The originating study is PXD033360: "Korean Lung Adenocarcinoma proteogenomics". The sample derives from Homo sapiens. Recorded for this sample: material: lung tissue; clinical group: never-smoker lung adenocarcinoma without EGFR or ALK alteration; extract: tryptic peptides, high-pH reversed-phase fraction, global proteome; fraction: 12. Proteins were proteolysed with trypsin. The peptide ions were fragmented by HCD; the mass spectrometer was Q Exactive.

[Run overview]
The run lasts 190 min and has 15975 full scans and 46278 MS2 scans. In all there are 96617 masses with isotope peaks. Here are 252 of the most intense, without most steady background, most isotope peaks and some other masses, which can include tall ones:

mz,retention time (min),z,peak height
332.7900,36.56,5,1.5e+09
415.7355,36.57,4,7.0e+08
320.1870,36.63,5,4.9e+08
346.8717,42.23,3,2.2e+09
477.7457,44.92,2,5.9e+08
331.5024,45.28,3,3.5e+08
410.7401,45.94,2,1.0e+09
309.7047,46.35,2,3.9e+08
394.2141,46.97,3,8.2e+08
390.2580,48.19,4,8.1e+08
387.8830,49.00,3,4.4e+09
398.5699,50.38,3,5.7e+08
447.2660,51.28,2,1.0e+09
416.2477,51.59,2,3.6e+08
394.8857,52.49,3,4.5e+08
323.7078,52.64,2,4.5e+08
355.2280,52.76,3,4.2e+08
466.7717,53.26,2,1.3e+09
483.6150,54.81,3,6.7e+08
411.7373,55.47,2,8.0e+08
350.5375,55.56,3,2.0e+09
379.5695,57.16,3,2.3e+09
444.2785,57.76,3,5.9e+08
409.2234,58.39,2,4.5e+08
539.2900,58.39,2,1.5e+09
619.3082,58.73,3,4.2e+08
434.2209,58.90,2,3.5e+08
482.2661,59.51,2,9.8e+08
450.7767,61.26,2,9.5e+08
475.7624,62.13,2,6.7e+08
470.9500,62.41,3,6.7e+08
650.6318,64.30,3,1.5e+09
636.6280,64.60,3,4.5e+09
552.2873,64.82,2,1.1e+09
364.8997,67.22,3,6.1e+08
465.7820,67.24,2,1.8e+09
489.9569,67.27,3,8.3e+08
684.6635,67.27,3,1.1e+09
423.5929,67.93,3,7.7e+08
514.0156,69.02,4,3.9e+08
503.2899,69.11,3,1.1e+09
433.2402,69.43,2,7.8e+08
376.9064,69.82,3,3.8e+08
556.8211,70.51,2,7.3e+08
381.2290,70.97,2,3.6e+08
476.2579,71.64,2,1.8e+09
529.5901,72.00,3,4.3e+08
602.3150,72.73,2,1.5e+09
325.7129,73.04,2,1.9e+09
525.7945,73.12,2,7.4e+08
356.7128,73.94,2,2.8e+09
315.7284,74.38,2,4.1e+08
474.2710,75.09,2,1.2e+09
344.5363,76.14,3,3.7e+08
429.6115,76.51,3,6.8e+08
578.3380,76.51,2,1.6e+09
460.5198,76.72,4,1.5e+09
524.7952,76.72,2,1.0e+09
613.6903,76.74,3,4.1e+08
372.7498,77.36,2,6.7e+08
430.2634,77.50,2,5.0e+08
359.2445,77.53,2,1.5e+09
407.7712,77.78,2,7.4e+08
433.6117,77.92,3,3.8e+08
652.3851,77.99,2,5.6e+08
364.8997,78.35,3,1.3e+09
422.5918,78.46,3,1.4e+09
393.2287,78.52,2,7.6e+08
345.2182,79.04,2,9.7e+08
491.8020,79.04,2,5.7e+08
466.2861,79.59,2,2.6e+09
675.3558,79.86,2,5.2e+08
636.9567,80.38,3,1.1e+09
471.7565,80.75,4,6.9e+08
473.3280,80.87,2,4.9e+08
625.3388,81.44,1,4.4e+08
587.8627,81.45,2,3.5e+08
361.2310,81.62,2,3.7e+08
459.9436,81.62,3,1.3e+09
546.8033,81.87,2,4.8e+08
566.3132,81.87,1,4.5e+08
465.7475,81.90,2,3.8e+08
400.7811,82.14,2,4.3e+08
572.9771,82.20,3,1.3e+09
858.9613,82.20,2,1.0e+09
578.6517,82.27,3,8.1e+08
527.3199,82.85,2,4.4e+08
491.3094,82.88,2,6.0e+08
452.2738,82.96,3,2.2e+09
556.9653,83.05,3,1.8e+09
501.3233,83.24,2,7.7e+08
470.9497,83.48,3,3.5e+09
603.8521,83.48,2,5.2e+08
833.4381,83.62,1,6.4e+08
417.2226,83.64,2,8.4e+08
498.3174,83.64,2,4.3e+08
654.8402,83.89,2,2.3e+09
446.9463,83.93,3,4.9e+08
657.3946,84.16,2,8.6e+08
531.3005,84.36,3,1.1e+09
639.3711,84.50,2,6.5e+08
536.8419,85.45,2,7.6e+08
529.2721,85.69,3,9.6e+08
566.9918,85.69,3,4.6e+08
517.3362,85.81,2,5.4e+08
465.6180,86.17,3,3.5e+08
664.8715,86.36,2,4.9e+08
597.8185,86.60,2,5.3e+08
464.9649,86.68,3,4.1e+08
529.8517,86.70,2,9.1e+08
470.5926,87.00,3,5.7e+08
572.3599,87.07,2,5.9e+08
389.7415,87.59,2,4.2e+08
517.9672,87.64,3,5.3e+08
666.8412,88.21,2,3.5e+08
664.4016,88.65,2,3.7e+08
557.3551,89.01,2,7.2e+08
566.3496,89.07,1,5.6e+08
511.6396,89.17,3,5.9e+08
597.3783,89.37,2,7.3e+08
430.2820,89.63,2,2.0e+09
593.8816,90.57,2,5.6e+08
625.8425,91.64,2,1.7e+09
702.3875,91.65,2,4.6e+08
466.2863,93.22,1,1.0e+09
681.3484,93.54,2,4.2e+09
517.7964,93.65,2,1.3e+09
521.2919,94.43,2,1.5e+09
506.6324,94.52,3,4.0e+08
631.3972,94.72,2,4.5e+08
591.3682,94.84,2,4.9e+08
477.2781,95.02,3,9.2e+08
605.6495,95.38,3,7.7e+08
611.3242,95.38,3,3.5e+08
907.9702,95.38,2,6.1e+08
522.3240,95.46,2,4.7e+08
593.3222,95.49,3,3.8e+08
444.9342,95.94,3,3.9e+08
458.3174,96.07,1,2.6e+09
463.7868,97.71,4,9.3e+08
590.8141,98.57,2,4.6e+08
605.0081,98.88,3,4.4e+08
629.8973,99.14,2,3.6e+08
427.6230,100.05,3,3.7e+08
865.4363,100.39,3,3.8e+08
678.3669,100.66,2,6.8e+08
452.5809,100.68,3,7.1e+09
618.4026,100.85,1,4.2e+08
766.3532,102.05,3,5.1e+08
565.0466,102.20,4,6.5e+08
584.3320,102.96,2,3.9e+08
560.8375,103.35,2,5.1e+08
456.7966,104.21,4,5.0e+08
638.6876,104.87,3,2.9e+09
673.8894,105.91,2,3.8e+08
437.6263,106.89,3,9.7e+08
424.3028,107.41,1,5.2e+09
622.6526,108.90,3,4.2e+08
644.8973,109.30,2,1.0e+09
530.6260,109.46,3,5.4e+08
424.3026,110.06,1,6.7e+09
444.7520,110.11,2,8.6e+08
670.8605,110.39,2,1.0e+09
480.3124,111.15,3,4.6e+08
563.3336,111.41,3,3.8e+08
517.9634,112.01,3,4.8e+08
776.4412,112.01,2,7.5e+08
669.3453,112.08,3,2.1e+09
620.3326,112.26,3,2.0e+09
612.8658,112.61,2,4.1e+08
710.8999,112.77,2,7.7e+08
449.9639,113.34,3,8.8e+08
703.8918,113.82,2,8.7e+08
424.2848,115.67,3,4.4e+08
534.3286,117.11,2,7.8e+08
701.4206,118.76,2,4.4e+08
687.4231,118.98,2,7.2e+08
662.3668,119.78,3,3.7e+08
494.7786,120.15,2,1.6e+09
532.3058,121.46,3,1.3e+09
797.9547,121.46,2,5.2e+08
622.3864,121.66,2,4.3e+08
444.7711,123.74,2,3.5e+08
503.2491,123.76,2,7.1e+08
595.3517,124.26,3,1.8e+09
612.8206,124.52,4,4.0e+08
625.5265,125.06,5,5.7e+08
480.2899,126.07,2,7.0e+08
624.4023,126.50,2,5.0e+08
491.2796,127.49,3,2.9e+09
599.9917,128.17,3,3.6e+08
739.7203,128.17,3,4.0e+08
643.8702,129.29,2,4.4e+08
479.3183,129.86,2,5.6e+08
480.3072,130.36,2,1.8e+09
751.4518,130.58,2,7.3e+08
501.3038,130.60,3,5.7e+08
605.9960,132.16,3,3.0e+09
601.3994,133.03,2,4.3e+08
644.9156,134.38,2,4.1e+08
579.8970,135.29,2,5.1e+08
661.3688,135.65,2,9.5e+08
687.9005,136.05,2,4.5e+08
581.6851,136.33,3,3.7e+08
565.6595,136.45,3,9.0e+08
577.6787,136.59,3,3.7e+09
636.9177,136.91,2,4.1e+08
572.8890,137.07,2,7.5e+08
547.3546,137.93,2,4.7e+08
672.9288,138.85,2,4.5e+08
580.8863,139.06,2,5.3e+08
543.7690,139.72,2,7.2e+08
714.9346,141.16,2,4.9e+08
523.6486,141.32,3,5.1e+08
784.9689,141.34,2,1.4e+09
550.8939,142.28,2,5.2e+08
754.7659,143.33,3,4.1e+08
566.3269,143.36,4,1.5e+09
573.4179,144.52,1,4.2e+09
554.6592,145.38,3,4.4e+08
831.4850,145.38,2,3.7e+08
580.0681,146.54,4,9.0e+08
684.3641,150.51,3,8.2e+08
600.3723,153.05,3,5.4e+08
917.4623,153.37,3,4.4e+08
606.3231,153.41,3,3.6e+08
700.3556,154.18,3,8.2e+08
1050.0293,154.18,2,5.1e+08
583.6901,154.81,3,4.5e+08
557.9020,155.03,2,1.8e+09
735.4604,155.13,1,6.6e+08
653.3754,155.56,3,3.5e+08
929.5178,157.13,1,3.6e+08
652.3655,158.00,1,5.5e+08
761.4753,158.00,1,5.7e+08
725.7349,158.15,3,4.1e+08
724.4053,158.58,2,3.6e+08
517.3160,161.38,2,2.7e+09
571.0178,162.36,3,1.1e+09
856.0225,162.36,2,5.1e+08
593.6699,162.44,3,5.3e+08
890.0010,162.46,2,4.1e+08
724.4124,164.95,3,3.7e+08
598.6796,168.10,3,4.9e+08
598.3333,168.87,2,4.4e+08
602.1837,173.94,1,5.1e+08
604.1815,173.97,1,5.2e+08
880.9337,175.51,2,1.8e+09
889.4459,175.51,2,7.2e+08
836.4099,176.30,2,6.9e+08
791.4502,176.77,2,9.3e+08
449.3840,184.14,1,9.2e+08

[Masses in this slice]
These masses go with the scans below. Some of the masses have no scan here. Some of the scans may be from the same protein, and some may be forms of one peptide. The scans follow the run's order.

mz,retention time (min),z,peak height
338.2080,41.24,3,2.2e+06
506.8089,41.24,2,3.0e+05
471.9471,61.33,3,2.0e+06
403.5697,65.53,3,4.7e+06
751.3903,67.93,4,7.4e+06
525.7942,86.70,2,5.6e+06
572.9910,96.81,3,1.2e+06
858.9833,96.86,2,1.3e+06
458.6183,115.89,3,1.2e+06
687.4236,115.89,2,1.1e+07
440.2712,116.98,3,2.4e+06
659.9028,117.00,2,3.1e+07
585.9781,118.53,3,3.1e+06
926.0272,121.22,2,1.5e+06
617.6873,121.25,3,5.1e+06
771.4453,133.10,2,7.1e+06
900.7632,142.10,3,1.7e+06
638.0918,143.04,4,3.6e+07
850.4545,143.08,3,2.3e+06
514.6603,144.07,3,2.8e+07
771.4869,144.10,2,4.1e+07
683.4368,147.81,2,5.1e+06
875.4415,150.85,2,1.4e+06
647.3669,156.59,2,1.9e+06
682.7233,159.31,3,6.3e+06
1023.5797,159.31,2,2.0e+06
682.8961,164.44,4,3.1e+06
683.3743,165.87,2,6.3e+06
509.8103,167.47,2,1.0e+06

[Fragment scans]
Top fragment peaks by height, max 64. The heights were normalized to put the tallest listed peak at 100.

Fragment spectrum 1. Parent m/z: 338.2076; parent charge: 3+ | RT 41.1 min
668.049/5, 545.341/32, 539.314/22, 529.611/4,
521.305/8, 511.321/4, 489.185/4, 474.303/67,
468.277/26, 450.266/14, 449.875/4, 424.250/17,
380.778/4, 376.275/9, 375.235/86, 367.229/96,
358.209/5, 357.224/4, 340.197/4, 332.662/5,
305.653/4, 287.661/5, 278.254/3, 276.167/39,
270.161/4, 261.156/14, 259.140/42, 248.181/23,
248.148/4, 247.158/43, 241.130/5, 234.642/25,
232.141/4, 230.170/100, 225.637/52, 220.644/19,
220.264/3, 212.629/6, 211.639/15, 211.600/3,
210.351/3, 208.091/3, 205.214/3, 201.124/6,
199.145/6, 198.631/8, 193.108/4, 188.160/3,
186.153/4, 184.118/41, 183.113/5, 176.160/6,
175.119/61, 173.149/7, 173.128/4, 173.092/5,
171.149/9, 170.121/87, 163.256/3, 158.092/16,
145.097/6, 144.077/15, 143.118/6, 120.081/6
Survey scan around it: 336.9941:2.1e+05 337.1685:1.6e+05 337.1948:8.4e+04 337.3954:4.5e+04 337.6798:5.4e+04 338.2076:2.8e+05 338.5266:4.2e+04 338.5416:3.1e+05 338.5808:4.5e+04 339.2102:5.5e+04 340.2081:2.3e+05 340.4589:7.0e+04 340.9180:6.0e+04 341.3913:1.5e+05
Fragment annotation: 175.119 is y1; 276.167 is y2; 375.235 is y3; 474.303 is y4; 545.341 is y5; 367.229 is b1; 184.118 is b1(2+); 468.277 is b2; 234.642 is b2(2+); 539.314 is b3; 270.161 is b3(2+); 158.092 is y1-NH3; 259.140 is y2-NH3; 357.224 is y3-H2O; 358.209 is y3-NH3; 450.266 is b2-H2O; 225.637 is b2-H2O(2+); 521.305 is b3-H2O; 261.156 is b3-H2O(2+); 511.321 is a3; 145.097 is int. TA-CO; 171.149 is int. VV-CO; 173.092 is int. TA; 173.128 is int. VT-CO; 183.113 is int. VT-H2O; 199.145 is int. VV; 201.124 is int. VT; 230.170 is cleaved tag
Top candidate: (+229.16)-HTAVVTR
Match confidence: high

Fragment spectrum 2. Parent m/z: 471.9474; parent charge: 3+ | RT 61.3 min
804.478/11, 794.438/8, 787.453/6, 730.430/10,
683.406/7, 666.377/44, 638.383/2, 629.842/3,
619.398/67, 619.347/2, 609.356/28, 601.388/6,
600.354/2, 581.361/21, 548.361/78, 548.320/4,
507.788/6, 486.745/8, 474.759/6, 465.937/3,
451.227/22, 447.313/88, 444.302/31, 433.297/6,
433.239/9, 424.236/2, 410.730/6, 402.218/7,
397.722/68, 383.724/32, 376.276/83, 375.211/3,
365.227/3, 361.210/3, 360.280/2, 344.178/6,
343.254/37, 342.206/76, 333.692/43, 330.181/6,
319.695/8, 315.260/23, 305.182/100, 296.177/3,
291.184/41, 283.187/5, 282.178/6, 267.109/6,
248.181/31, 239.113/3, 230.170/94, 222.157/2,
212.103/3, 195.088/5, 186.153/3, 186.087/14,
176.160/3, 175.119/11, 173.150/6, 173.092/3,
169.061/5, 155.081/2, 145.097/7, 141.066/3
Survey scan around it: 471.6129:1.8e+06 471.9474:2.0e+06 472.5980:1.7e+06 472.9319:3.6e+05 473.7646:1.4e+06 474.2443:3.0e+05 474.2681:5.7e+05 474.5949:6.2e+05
Fragment annotation: 376.276 is y1; 447.313 is y2; 548.361 is y3; 619.398 is y4; 804.478 is y6; 343.254 is b1; 609.356 is b3; 305.182 is b3(2+); 666.377 is b4; 333.692 is b4(2+); 794.438 is b5; 397.722 is b5(2+); 433.239 is b6(2+); 601.388 is y4-H2O; 730.430 is y5-NH3; 365.227 is y5-H2O(2+); 787.453 is y6-NH3; 296.177 is b3-H2O(2+); 424.236 is b6-H2O(2+); 474.759 is b7-H2O(2+); 315.260 is a1; 444.302 is a2; 581.361 is a3; 638.383 is a4; 465.937 is p-NH3(3+); 145.097 is int. AT-CO; 155.081 is int. AT-H2O; 173.092 is int. AT; 186.087 is int. GQ; 195.088 is int. HG; 239.113 is int. EH-CO; 267.109 is int. EH; 230.170 is cleaved tag
Top candidate: (+229.16)-LEHGQATAK(+229.16) selected as M+1
Match confidence: high

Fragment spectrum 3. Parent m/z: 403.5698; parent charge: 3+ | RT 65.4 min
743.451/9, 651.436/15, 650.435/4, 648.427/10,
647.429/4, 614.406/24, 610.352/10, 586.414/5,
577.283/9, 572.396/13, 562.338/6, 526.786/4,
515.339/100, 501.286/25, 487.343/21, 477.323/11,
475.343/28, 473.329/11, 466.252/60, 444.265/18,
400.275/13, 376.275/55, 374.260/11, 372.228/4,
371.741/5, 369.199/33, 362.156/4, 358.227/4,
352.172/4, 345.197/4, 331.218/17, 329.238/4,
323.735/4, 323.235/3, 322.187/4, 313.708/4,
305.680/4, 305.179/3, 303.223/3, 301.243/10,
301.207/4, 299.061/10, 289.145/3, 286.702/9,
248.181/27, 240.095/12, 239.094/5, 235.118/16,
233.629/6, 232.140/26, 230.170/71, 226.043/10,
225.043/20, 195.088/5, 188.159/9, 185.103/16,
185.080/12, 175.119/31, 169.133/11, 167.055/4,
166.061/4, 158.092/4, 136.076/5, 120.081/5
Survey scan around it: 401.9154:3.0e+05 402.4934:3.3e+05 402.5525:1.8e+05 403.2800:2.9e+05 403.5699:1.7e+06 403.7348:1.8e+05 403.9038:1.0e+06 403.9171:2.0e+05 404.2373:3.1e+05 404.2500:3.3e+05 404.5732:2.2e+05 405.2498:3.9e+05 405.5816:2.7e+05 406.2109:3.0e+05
Fragment annotation: 175.119 is y1; 232.140 is y2; 369.199 is y3; 185.103 is y3(2+); 466.252 is y4; 233.629 is y4(2+); 331.218 is b1; 515.339 is b3; 614.406 is b4; 743.451 is b5; 158.092 is y1-NH3; 352.172 is y3-NH3; 577.283 is y5-H2O; 289.145 is y5-H2O(2+); 303.223 is a1; 374.260 is a2; 487.343 is a3; 586.414 is a4; 195.088 is int. HG; 235.118 is int. PH; 230.170 is cleaved tag
Top candidate: (+229.16)-TALVEPHGR
Match confidence: high

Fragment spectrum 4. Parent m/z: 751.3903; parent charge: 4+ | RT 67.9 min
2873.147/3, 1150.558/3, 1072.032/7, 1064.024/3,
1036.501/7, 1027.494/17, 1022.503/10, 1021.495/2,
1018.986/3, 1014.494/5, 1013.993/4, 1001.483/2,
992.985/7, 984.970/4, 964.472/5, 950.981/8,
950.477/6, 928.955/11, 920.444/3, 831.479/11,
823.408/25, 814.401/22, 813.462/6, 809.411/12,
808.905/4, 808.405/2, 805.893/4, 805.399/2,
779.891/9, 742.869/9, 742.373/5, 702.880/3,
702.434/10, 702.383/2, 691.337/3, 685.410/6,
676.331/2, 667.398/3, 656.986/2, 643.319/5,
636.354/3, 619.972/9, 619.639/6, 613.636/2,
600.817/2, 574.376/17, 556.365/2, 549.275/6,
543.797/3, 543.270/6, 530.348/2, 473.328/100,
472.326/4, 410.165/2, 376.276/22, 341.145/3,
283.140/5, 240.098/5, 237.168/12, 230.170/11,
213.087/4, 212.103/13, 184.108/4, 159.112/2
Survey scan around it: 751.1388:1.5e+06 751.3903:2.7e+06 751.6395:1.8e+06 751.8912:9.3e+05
Fragment annotation: 376.276 is y1; 473.328 is y2; 237.168 is y2(2+); 574.376 is y3; 702.434 is y4; 831.479 is y5; 808.405 is y14(2+); 543.797 is b7(2+); 600.817 is b8(2+); 779.891 is b12(2+); 823.408 is b13(2+); 549.275 is b13(3+); 928.955 is b15(2+); 619.639 is b15(3+); 964.472 is b16(2+); 643.319 is b16(3+); 992.985 is b17(2+); 1036.501 is b18(2+); 691.337 is b18(3+); 1150.558 is b20(2+); 556.365 is y3-H2O; 685.410 is y4-NH3; 813.462 is y5-H2O; 1013.993 is y18-H2O(2+); 1014.494 is y18-NH3(2+); 742.373 is b11-H2O(2+); 742.869 is b11-NH3(2+); 814.401 is b13-H2O(2+); 920.444 is b15-NH3(2+); 1027.494 is b18-H2O(2+); 184.108 is int. PN-CO; 212.103 is int. PN; 283.140 is int. PNA; 230.170 is cleaved tag; 619.972 is b15(3+) iso1; 808.905 is y14(2+) iso1
Top candidate: (+229.16)-RANRTEENVSDGSPNAGSVEQTPK(+229.16) selected as M+1
Match confidence: high

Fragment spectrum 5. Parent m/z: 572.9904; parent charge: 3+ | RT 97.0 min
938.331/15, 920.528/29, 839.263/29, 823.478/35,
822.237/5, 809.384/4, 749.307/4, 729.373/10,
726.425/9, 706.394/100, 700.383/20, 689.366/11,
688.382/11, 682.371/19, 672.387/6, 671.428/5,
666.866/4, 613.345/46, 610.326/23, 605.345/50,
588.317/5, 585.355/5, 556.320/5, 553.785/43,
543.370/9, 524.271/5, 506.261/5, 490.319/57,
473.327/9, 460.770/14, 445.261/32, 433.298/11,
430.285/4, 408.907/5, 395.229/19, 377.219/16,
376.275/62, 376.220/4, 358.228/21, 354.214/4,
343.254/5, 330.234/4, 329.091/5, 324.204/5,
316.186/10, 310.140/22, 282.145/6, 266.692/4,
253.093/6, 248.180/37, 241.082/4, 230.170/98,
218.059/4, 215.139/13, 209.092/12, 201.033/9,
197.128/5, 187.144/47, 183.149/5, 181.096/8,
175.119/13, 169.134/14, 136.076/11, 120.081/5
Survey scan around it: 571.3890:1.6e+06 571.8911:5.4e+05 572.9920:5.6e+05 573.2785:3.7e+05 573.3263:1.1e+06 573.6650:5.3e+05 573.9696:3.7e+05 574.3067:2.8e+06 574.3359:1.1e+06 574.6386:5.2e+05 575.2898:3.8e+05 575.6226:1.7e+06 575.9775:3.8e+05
Fragment annotation: 175.119 is y1; 556.320 is y6; 726.425 is y8; 823.478 is y9; 920.528 is y10; 460.770 is y10(2+); 358.228 is b1; 445.261 is b2; 613.345 is b4; 700.383 is b5; 354.214 is y3-NH3; 682.371 is b5-H2O; 330.234 is a1; 585.355 is a4; 672.387 is a5; 282.145 is int. SPP; 230.170 is cleaved tag
Top candidate: (+229.16)-QSPASPPPLGGGAPVR
Match confidence: high

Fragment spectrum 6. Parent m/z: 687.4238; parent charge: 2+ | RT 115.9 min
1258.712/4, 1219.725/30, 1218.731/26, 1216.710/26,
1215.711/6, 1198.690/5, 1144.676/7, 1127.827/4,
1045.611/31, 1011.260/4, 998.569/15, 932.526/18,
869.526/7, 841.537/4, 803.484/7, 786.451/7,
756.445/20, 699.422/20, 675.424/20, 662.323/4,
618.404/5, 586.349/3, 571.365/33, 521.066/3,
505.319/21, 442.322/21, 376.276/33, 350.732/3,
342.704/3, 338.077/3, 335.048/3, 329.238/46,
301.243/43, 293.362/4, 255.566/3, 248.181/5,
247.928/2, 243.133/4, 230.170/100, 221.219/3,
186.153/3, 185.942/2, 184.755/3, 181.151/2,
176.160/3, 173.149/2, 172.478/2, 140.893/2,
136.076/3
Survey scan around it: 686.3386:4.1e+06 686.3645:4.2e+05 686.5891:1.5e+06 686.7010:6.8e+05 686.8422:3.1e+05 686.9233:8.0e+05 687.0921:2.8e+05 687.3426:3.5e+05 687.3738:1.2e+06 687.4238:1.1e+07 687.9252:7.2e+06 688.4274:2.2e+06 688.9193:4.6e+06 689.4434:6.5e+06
Fragment annotation: 376.276 is y1; 505.319 is y2; 618.404 is y3; 675.424 is y4; 803.484 is y5; 932.526 is y6; 1045.611 is y7; 329.238 is b1; 442.322 is b2; 571.365 is b3; 699.422 is b4; 756.445 is b5; 869.526 is b6; 998.569 is b7; 786.451 is y5-NH3; 301.243 is a1; 841.537 is a6; 243.133 is int. LE; 230.170 is cleaved tag
Top candidate: (+229.16)-VLEQGLEK(+229.16)
Match confidence: high

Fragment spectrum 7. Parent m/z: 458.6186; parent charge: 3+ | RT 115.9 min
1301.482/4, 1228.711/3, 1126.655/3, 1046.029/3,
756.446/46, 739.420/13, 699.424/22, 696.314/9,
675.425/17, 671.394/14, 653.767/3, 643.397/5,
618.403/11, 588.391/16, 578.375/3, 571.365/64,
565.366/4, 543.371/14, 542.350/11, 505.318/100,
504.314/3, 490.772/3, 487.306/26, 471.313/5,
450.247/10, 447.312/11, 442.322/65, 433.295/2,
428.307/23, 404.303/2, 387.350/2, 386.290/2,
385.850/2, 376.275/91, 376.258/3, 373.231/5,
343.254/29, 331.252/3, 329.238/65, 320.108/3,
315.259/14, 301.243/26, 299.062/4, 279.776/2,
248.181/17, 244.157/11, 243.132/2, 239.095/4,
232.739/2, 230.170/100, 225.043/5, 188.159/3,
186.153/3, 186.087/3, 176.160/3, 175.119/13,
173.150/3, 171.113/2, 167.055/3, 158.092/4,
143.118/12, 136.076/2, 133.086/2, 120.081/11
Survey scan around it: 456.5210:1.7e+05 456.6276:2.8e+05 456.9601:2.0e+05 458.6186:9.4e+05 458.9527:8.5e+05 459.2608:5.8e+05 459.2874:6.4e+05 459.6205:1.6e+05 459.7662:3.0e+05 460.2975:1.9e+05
Same neutral mass as scan 6, in a different charge state and at about the same time. Recurring here: that scan's b2, b3, b4, b5, y1, y2, y3 and y4.
Fragment annotation: 376.275 is y1; 505.318 is y2; 618.403 is y3; 675.425 is y4; 329.238 is b1; 442.322 is b2; 571.365 is b3; 699.424 is b4; 756.446 is b5; 487.306 is y2-H2O; 244.157 is y2-H2O(2+); 739.420 is b5-NH3; 301.243 is a1; 543.371 is a3; 143.118 is int. GL-CO; 158.092 is int. QG-CO; 171.113 is int. GL; 186.087 is int. QG; 243.132 is int. LE; 230.170 is cleaved tag
Top candidate: (+229.16)-VLEQGLEK(+229.16)
Match confidence: high

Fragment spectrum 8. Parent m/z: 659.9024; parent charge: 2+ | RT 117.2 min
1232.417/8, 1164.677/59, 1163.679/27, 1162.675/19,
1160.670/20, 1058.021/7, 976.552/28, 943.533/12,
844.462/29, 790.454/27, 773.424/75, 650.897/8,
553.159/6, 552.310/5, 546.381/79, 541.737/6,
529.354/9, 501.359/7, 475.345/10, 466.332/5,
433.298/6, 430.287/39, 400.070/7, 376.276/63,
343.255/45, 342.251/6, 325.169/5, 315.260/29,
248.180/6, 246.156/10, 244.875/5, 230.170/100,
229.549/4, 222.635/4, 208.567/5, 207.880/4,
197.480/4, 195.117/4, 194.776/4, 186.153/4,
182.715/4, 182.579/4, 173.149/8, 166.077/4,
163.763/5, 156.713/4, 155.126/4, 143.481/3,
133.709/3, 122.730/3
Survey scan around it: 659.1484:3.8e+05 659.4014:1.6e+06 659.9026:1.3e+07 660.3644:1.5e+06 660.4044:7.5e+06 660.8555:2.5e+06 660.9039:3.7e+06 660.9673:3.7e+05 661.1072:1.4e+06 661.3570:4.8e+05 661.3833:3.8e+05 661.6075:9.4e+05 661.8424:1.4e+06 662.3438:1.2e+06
Fragment annotation: 376.276 is y1; 475.345 is y2; 546.381 is y3; 790.454 is y5; 976.552 is y7; 343.255 is b1; 430.287 is b2; 529.354 is b3; 773.424 is b5; 844.462 is b6; 943.533 is b7; 315.260 is a1; 501.359 is a3; 650.897 is p-H2O(2+); 230.170 is cleaved tag
Top candidate: (+229.16)-LSVEDAVK(+229.16)
Match confidence: high

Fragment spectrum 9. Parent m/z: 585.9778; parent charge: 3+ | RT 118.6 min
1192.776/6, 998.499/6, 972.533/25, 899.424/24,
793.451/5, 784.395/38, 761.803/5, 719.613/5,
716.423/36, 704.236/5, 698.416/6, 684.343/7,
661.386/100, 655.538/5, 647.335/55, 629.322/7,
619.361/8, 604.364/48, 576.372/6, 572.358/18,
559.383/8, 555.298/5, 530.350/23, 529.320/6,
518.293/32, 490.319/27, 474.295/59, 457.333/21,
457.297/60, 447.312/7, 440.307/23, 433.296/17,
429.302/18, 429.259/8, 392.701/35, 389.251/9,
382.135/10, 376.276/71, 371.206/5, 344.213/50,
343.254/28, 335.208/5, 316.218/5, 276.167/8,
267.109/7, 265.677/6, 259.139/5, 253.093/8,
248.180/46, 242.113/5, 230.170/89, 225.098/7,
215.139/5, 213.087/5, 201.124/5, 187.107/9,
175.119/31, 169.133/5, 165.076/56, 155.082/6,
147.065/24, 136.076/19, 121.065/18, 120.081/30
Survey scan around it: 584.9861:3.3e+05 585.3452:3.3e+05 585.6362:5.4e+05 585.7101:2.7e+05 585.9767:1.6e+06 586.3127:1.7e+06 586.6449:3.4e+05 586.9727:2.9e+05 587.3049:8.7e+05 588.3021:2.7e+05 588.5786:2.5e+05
Fragment annotation: 175.119 is y1; 276.167 is y2; 389.251 is y3; 518.293 is y4; 647.335 is y5; 784.395 is y6; 392.701 is y6(2+); 899.424 is y7; 998.499 is y8; 344.213 is b1; 457.297 is b2; 604.364 is b3; 661.386 is b4; 972.533 is b7; 555.298 is b8(2+); 684.343 is b10(2+); 259.139 is y2-NH3; 629.322 is y5-H2O; 316.218 is a1; 429.302 is a2; 576.372 is a3; 155.082 is int. GP; 215.139 is int. LT; 225.098 is int. DH-CO; 253.093 is int. DH; 267.109 is int. HE; 382.135 is int. DHE; 120.081 is imm. F; 230.170 is cleaved tag
Top candidate: (+229.16)-NLFGPVDHEELTR
Match confidence: high

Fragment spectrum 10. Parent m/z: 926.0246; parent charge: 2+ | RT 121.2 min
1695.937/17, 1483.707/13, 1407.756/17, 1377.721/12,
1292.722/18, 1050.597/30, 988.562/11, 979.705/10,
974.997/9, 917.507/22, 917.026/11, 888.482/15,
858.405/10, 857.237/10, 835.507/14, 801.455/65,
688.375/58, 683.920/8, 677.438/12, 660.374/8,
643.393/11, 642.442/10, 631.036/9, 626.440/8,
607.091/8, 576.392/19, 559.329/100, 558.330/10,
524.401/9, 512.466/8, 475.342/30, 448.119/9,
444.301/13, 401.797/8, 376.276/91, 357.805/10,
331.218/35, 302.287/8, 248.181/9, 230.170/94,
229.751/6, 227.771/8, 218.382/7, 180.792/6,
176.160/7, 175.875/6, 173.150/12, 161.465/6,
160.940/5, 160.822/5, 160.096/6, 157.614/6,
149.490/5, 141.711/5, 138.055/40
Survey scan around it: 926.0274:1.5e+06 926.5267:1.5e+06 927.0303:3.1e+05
Fragment annotation: 376.276 is y1; 475.342 is y2; 576.392 is y3; 677.438 is y4; 835.507 is y6; 1050.597 is y8; 1292.722 is y10; 1407.756 is y11; 331.218 is b1; 444.301 is b2; 559.329 is b3; 688.375 is b4; 801.455 is b5; 888.482 is b6; 660.374 is a4; 917.026 is p-H2O(2+); 917.507 is p-NH3(2+); 230.170 is cleaved tag
Top candidate: (+229.16)-TLDELSQGTTTVK(+229.16)
Match confidence: high

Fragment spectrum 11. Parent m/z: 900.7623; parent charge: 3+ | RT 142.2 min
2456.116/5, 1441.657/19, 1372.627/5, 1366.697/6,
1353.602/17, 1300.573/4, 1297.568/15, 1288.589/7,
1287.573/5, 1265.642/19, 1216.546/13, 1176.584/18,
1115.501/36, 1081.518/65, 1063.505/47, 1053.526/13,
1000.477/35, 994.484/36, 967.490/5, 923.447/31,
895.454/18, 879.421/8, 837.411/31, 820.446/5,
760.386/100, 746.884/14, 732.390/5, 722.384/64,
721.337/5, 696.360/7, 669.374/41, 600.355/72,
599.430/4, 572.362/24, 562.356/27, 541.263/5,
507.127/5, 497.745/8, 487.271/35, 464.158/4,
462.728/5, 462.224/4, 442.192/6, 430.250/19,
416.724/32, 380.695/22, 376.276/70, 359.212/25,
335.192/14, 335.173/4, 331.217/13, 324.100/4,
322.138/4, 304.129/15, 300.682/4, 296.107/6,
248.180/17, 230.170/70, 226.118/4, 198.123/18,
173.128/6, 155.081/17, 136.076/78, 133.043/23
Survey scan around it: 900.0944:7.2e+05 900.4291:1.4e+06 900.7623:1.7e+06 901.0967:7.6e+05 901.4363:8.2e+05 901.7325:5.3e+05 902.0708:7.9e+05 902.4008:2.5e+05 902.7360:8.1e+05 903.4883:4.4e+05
Fragment annotation: 376.276 is y1; 562.356 is y2; 722.384 is y3; 837.411 is y4; 1000.477 is y5; 1115.501 is y6; 1216.546 is y7; 359.212 is b1; 430.250 is b2; 487.271 is b3; 600.355 is b4; 760.386 is b5; 923.447 is b6; 994.484 is b7; 1081.518 is b8; 1265.642 is b10; 1441.657 is y10-CH4SO; 1063.505 is b8-H2O; 1176.584 is b9-H2O; 331.217 is a1; 572.362 is a4; 732.390 is a5; 895.454 is a6; 1053.526 is a8; 296.107 is int. C(+57.02)Y-CO; 304.129 is int. YAS-H2O; 322.138 is int. YAS; 324.100 is int. C(+57.02)Y; 133.043 is imm. C(cam); 136.076 is imm. Y; 230.170 is cleaved tag
Top candidate: (+229.16)-EAGIC(+57.02)YASIAM(+15.99)ATDYDC(+57.02)WK(+229.16) selected as M+1
Match confidence: fairly high

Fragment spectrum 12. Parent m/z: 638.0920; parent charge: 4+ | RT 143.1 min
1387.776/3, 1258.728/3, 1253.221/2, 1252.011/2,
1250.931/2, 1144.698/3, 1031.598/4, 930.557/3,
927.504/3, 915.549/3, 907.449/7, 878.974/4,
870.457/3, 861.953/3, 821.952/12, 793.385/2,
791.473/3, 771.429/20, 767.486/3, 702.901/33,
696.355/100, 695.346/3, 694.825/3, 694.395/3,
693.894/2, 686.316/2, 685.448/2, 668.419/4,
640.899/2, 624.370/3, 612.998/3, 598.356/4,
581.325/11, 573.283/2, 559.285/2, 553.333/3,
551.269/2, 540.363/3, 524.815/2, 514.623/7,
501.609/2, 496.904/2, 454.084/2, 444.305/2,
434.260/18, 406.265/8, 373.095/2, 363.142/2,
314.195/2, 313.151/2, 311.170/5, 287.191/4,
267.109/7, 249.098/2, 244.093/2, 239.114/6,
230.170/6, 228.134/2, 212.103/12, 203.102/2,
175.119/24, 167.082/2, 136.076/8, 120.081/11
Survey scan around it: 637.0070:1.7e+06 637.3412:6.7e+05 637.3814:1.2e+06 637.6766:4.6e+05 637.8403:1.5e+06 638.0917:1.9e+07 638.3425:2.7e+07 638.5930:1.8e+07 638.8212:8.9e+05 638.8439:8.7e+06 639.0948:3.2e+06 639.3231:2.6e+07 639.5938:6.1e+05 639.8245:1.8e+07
Fragment annotation: 175.119 is y1; 444.305 is y3; 685.448 is y5; 524.815 is y8(2+); 702.901 is y11(2+); 771.429 is y12(2+); 514.623 is y12(3+); 821.952 is y13(2+); 878.974 is y14(2+); 927.504 is y15(2+); 287.191 is b1; 434.260 is b2; 581.325 is b3; 696.355 is b4; 907.449 is b6; 573.283 is b8(2+); 694.825 is b10(2+); 314.195 is y2-NH3; 540.363 is y4-NH3; 668.419 is y5-NH3; 767.486 is y6-NH3; 930.557 is y7-NH3; 1031.598 is y8-NH3; 1258.728 is y10-NH3; 1387.776 is y11-NH3; 693.894 is y11-H2O(2+); 870.457 is y14-NH3(2+); 686.316 is b10-NH3(2+); 793.385 is b12-NH3(2+); 406.265 is a2; 553.333 is a3; 212.103 is int. PN; 228.134 is int. NL; 239.114 is int. TH; 244.093 is int. EN; 249.098 is int. HE-H2O; 267.109 is int. HE; 313.151 is int. PNT; 120.081 is imm. F; 136.076 is imm. Y; 230.170 is cleaved tag; 694.395 is y11-H2O(2+) iso1
Top candidate: (+229.16)-GFFDPNTHENLTYVQLLRR
Match confidence: high

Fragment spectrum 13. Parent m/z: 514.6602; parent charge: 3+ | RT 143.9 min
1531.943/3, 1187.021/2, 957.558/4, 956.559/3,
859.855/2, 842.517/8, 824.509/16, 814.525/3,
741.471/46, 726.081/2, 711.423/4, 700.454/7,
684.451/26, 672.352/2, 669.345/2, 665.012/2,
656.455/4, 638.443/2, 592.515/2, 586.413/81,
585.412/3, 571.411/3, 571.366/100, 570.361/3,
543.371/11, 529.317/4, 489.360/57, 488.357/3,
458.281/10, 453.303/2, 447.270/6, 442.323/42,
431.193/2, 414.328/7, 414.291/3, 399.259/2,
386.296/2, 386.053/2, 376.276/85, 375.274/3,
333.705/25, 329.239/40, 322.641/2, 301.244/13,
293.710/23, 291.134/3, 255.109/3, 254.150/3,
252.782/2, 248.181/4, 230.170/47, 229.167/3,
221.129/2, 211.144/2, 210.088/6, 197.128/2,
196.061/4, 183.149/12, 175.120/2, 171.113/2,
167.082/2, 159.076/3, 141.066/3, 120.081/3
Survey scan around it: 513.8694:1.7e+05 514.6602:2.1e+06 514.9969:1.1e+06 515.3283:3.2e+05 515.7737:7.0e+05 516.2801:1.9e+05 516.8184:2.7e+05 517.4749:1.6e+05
Fragment annotation: 376.276 is y1; 489.360 is y2; 586.413 is y3; 293.710 is y3(2+); 700.454 is y4; 329.239 is b1; 442.323 is b2; 571.366 is b3; 684.451 is b4; 741.471 is b5; 842.517 is b6; 956.559 is b7; 824.509 is b6-H2O; 301.244 is a1; 414.328 is a2; 543.371 is a3; 656.455 is a4; 814.525 is a6; 141.066 is int. GT-H2O; 159.076 is int. GT; 171.113 is int. LG; 183.149 is int. PL-CO; 211.144 is int. PL; 230.170 is cleaved tag
Top candidate: (+229.16)-VIELGTNPLK(+229.16)
Match confidence: high

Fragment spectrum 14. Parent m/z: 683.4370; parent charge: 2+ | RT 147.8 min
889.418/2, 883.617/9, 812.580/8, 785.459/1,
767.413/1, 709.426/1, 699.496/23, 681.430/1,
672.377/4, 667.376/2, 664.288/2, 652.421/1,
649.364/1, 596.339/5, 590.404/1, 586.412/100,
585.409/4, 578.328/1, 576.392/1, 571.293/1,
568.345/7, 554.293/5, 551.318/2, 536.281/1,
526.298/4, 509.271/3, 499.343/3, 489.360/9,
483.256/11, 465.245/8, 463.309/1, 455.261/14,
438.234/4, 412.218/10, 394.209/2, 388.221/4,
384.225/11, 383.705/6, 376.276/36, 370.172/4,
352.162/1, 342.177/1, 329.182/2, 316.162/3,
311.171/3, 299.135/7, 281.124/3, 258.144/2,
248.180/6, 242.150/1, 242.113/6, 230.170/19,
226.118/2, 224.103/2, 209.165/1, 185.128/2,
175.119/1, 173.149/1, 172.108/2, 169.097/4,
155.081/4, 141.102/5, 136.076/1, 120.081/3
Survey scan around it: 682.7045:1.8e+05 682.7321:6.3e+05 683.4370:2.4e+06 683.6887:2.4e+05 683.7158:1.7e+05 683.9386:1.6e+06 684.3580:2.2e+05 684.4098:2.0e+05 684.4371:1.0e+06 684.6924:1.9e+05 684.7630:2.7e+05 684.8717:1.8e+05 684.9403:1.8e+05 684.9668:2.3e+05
Fragment annotation: 376.276 is y1; 489.360 is y2; 586.412 is y3; 699.496 is y4; 812.580 is y5; 883.617 is y6; 169.097 is b2; 226.118 is b3; 370.172 is b5; 483.256 is b6; 554.293 is b7; 667.376 is b8; 352.162 is b5-H2O; 465.245 is b6-H2O; 536.281 is b7-H2O; 649.364 is b8-H2O; 141.102 is a2; 342.177 is a5; 455.261 is a6; 526.298 is a7; 155.081 is int. PG; 185.128 is int. LA; 224.103 is int. PGS-H2O; 242.113 is int. PGS; 242.150 is int. GLA; 258.144 is int. SGL; 299.135 is int. PGSG; 329.182 is int. SGLA; 412.218 is int. PGSGL; 230.170 is cleaved tag
Top candidate: APGSGLALLPLK(+229.16)
Match confidence: high

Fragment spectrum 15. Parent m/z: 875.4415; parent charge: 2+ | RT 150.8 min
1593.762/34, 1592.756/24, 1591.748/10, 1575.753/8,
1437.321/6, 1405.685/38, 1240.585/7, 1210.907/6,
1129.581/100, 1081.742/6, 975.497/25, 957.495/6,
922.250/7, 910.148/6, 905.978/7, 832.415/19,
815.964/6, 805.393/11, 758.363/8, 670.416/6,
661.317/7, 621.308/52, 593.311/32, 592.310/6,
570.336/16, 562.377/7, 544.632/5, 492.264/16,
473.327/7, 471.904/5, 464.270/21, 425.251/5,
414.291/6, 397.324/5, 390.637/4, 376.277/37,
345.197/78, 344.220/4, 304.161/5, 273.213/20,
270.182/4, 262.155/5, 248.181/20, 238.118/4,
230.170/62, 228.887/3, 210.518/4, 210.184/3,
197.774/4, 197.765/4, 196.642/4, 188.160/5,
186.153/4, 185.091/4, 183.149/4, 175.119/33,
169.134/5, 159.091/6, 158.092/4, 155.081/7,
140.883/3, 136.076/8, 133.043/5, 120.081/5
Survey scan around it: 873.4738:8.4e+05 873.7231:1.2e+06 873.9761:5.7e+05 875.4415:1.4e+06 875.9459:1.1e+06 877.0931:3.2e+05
Fragment annotation: 175.119 is y1; 832.415 is y7; 1129.581 is y10; 1405.685 is y12; 345.197 is b1; 492.264 is b2; 621.308 is b3; 805.393 is b5; 975.497 is b7; 158.092 is y1-NH3; 661.317 is y5-NH3; 758.363 is y6-NH3; 957.495 is b7-H2O; 464.270 is a2; 593.311 is a3; 155.081 is int. GP; 185.091 is int. PS; 120.081 is imm. F; 133.043 is imm. C(cam); 230.170 is cleaved tag
Top candidate: (+229.16)-DFEPSLGPVC(+57.02)PFR
Match confidence: medium

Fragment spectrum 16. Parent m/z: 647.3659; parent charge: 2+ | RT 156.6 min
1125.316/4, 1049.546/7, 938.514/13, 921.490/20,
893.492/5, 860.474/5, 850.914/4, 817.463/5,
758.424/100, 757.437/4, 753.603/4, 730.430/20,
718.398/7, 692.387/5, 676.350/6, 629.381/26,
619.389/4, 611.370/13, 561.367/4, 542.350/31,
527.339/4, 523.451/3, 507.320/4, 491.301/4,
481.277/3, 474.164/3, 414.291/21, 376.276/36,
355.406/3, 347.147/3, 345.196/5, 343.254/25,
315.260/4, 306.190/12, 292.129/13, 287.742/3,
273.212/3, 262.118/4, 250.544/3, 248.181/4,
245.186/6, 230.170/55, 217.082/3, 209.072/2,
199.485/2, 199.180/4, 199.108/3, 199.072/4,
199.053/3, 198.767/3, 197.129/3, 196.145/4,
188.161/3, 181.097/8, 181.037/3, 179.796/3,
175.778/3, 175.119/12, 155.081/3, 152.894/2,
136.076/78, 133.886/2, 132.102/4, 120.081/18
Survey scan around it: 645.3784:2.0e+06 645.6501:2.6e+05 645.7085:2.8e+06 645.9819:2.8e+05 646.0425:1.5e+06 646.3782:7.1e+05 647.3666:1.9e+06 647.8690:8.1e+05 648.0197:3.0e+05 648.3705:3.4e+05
Fragment annotation: 132.102 is y1; 245.186 is y2; 343.254 is b1; 414.291 is b2; 542.350 is b3; 629.381 is b4; 758.424 is b5; 921.490 is b6; 1049.546 is b7; 611.370 is b4-H2O; 315.260 is a1; 730.430 is a5; 893.492 is a6; 199.072 is int. SE-H2O; 217.082 is int. SE; 292.129 is int. YQ; 136.076 is imm. Y; 230.170 is cleaved tag
Top candidate: (+229.16)-LAQSEYQLL
Match confidence: high

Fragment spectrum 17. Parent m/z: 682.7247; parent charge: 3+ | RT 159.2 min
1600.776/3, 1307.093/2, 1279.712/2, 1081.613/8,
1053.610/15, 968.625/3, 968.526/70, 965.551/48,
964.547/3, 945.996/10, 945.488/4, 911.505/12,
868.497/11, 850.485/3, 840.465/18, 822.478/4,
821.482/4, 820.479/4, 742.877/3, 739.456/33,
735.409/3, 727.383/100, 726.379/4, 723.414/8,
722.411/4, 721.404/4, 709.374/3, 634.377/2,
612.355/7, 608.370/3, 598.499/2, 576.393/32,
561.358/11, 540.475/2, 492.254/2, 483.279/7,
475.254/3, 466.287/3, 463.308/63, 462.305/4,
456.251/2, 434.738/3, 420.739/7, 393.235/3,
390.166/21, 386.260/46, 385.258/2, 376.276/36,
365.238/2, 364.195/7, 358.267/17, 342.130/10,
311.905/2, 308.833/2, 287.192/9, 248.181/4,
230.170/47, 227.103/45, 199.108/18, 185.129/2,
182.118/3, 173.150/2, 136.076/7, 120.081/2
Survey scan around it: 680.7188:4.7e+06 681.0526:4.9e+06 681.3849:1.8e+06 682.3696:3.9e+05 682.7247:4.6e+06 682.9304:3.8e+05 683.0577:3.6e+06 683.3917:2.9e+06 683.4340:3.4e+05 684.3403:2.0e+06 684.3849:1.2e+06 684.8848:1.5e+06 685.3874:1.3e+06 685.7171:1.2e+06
Fragment annotation: 376.276 is y1; 463.308 is y2; 576.393 is y3; 739.456 is y4; 868.497 is y5; 965.551 is y6; 483.279 is y6(2+); 287.192 is b1; 386.260 is b2; 612.355 is b4; 727.383 is b5; 840.465 is b6; 911.505 is b7; 968.526 is b8; 1081.613 is b9; 850.485 is y5-H2O; 709.374 is b5-H2O; 358.267 is a2; 1053.610 is a9; 185.129 is int. LA; 199.108 is int. PE-CO; 227.103 is int. PE; 342.130 is int. PED; 390.166 is int. PEY; 136.076 is imm. Y; 230.170 is cleaved tag
Top candidate: (+229.16)-GVPEDLAGLPEYLSK(+229.16)
Match confidence: high

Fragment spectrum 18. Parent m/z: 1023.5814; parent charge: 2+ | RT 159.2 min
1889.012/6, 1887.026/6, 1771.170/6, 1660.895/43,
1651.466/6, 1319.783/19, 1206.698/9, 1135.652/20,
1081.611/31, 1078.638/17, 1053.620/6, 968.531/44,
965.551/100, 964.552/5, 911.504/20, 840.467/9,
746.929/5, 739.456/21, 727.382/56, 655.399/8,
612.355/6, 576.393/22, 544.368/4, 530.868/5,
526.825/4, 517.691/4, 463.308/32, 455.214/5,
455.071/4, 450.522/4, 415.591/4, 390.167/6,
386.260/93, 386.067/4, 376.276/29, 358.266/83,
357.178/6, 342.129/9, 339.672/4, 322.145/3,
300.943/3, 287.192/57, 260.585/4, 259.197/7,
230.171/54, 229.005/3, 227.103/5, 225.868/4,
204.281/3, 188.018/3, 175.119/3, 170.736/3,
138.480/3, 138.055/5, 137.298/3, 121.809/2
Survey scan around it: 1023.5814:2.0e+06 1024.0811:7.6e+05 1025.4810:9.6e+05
Same neutral mass as scan 17, at another charge and at about the same time. The peaks in common include scan 17's b7, b8, b9, y1, y2, y3, y4 and y6.
Fragment annotation: 376.276 is y1; 463.308 is y2; 576.393 is y3; 739.456 is y4; 965.551 is y6; 1078.638 is y7; 1135.652 is y8; 1206.698 is y9; 1319.783 is y10; 1660.895 is y13; 287.192 is b1; 386.260 is b2; 612.355 is b4; 727.382 is b5; 840.467 is b6; 911.504 is b7; 968.531 is b8; 1081.611 is b9; 259.197 is a1; 358.266 is a2; 1053.620 is a9; 227.103 is int. PE; 342.129 is int. PED; 357.178 is int. DLAG; 390.167 is int. PEY; 455.214 is int. PEDL; 230.171 is cleaved tag
Top candidate: (+229.16)-GVPEDLAGLPEYLSK(+229.16)
Match confidence: high

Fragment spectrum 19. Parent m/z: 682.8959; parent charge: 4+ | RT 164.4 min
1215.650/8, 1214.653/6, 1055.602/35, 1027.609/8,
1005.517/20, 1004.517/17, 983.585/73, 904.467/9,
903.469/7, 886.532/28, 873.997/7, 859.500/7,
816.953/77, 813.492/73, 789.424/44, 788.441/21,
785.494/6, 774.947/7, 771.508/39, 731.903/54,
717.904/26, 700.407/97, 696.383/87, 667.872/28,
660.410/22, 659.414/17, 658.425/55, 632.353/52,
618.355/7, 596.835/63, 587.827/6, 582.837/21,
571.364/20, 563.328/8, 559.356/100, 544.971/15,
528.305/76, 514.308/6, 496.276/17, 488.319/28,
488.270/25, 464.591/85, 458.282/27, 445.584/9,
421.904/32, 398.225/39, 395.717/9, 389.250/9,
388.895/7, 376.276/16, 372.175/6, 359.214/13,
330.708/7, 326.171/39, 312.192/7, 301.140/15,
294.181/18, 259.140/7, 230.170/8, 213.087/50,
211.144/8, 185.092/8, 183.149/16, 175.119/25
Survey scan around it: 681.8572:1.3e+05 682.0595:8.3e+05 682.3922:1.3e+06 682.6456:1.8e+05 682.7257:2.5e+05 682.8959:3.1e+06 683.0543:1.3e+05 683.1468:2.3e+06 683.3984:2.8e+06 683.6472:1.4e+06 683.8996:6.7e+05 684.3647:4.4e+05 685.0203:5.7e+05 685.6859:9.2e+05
Fragment annotation: 175.119 is y1; 389.250 is y3; 488.319 is y4; 559.356 is y5; 658.425 is y6; 771.508 is y7; 886.532 is y8; 983.585 is y9; 1055.602 is b7; 528.305 is b7(2+); 596.835 is b8(2+); 398.225 is b8(3+); 632.353 is b9(2+); 421.904 is b9(3+); 667.872 is b10(2+); 445.584 is b10(3+); 696.383 is b11(2+); 464.591 is b11(3+); 731.903 is b12(2+); 488.270 is b12(3+); 788.441 is b13(2+); 816.953 is b14(2+); 544.971 is b14(3+); 259.140 is y2-NH3; 660.410 is y13-H2O(2+); 587.827 is b8-H2O(2+); 1027.609 is a7; 183.149 is int. LP-CO; 185.092 is int. PD-CO; 211.144 is int. LP; 213.087 is int. PD; 326.171 is int. LPD; 496.276 is int. PDLVA; 230.170 is cleaved tag
Top candidate: (+229.16)-RDELLAQHAAGALGLPDLVAVLTR
Match confidence: high

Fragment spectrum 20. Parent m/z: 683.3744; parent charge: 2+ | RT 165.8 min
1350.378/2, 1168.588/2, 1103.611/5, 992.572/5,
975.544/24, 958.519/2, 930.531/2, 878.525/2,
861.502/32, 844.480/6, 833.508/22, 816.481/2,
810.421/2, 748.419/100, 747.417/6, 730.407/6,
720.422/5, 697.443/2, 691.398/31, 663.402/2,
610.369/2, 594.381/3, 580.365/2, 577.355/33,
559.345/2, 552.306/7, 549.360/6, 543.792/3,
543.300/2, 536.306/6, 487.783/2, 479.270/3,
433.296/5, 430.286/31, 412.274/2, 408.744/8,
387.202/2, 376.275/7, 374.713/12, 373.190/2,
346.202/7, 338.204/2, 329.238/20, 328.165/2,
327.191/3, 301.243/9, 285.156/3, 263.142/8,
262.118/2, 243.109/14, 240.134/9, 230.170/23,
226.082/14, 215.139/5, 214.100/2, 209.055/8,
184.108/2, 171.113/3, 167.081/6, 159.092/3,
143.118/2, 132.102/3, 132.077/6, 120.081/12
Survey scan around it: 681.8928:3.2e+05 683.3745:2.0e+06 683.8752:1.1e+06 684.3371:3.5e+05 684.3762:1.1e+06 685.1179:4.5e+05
Fragment annotation: 132.102 is y1; 263.142 is y2; 329.238 is b1; 430.286 is b2; 577.355 is b3; 691.398 is b4; 748.419 is b5; 861.502 is b6; 975.544 is b7; 1103.611 is b8; 373.190 is y3-H2O; 412.274 is b2-H2O; 559.345 is b3-H2O; 730.407 is b5-H2O; 844.480 is b6-NH3; 958.519 is b7-NH3; 301.243 is a1; 549.360 is a3; 663.402 is a4; 720.422 is a5; 833.508 is a6; 143.118 is int. GL-CO; 171.113 is int. GL; 243.109 is int. NQ; 262.118 is int. FN; 285.156 is int. NGL; 120.081 is imm. F; 230.170 is cleaved tag
Top candidate: (+229.16)-VTFNGLNQMI
Match confidence: high

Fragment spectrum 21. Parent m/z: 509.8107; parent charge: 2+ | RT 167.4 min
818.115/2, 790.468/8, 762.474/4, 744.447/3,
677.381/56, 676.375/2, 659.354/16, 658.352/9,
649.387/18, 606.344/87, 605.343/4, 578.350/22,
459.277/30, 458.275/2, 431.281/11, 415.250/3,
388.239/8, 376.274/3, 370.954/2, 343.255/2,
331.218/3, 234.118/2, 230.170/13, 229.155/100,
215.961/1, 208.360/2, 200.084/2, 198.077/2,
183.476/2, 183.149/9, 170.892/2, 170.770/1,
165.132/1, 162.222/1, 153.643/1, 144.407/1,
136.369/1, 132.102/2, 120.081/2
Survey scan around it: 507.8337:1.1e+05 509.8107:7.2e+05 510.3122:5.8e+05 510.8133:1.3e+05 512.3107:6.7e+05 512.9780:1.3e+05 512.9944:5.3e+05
Fragment annotation: 132.102 is y1; 229.155 is y2; 331.218 is b1; 388.239 is b2; 459.277 is b3; 606.344 is b4; 677.381 is b5; 790.468 is b6; 431.281 is a3; 578.350 is a4; 649.387 is a5; 762.474 is a6; 120.081 is imm. F; 230.170 is cleaved tag
Top candidate: (+229.16)-TGAFALPI
Match confidence: high

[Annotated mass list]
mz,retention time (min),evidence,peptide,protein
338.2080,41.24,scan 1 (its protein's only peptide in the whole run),(+229.16)-HTAVVTR,RCCD1 (rests on one peptide)
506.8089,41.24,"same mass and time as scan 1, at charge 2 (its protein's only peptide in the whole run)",(+229.16)-HTAVVTR,RCCD1 (rests on one peptide)
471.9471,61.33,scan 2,(+229.16)-LEHGQATAK(+229.16) selected as M+1,EPPK1
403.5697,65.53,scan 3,(+229.16)-TALVEPHGR,SHMT1
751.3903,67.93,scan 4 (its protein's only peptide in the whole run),(+229.16)-RANRTEENVSDGSPNAGSVEQTPK(+229.16) selected as M+1,CDKN1B (rests on one peptide)
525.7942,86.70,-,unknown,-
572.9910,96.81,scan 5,(+229.16)-QSPASPPPLGGGAPVR,SCRIB
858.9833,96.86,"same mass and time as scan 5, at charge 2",(+229.16)-QSPASPPPLGGGAPVR,SCRIB
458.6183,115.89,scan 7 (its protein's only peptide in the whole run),(+229.16)-VLEQGLEK(+229.16),OLFML1 (rests on one peptide)
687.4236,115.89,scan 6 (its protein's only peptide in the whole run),(+229.16)-VLEQGLEK(+229.16),OLFML1 (rests on one peptide)
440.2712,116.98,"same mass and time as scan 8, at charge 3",(+229.16)-LSVEDAVK(+229.16),EPPK1
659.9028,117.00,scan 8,(+229.16)-LSVEDAVK(+229.16),EPPK1
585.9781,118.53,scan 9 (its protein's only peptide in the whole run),(+229.16)-NLFGPVDHEELTR,CDKN1B (rests on one peptide)
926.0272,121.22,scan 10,(+229.16)-TLDELSQGTTTVK(+229.16),EPPK1
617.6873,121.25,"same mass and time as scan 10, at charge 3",(+229.16)-TLDELSQGTTTVK(+229.16),EPPK1
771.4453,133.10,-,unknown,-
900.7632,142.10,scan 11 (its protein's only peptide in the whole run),(+229.16)-EAGIC(+57.02)YASIAM(+15.99)ATDYDC(+57.02)WK(+229.16) selected as M+1,MTAP (rests on one peptide)
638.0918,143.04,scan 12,(+229.16)-GFFDPNTHENLTYVQLLRR,EPPK1
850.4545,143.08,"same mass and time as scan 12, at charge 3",(+229.16)-GFFDPNTHENLTYVQLLRR,EPPK1
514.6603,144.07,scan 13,(+229.16)-VIELGTNPLK(+229.16),DCN
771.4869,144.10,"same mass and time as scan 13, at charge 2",(+229.16)-VIELGTNPLK(+229.16),DCN
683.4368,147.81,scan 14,APGSGLALLPLK(+229.16),EPPK1
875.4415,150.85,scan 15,(+229.16)-DFEPSLGPVC(+57.02)PFR (uncertain),"DCN, if the peptide is right"
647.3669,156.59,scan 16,(+229.16)-LAQSEYQLL,EXOC7
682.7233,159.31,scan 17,(+229.16)-GVPEDLAGLPEYLSK(+229.16),TRPV2
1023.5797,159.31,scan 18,(+229.16)-GVPEDLAGLPEYLSK(+229.16),TRPV2
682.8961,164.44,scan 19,(+229.16)-RDELLAQHAAGALGLPDLVAVLTR,EPPK1
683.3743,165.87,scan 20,(+229.16)-VTFNGLNQMI,DCN
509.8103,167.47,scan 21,(+229.16)-TGAFALPI,DDX47

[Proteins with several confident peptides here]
- Scans 2, 8, 10, 12, 14 and 19: 6 peptides of Epiplakin (EPPK1, P58107). These scans cover residues 221-232, 586-594, 1298-1305, 1543-1555, 2385-2403 and 2673-2696 of its 5088 residues.
- Scans 4 and 9: 2 peptides of Cyclin-dependent kinase inhibitor 1B (CDKN1B, P46527). These scans cover residues 31-43 and 166-189 of its 198 residues.
- Scans 13 and 20: 2 peptides of Decorin (DCN, P07585). These scans cover residues 168-187 of its 359 residues. Scan 15 may belong here too.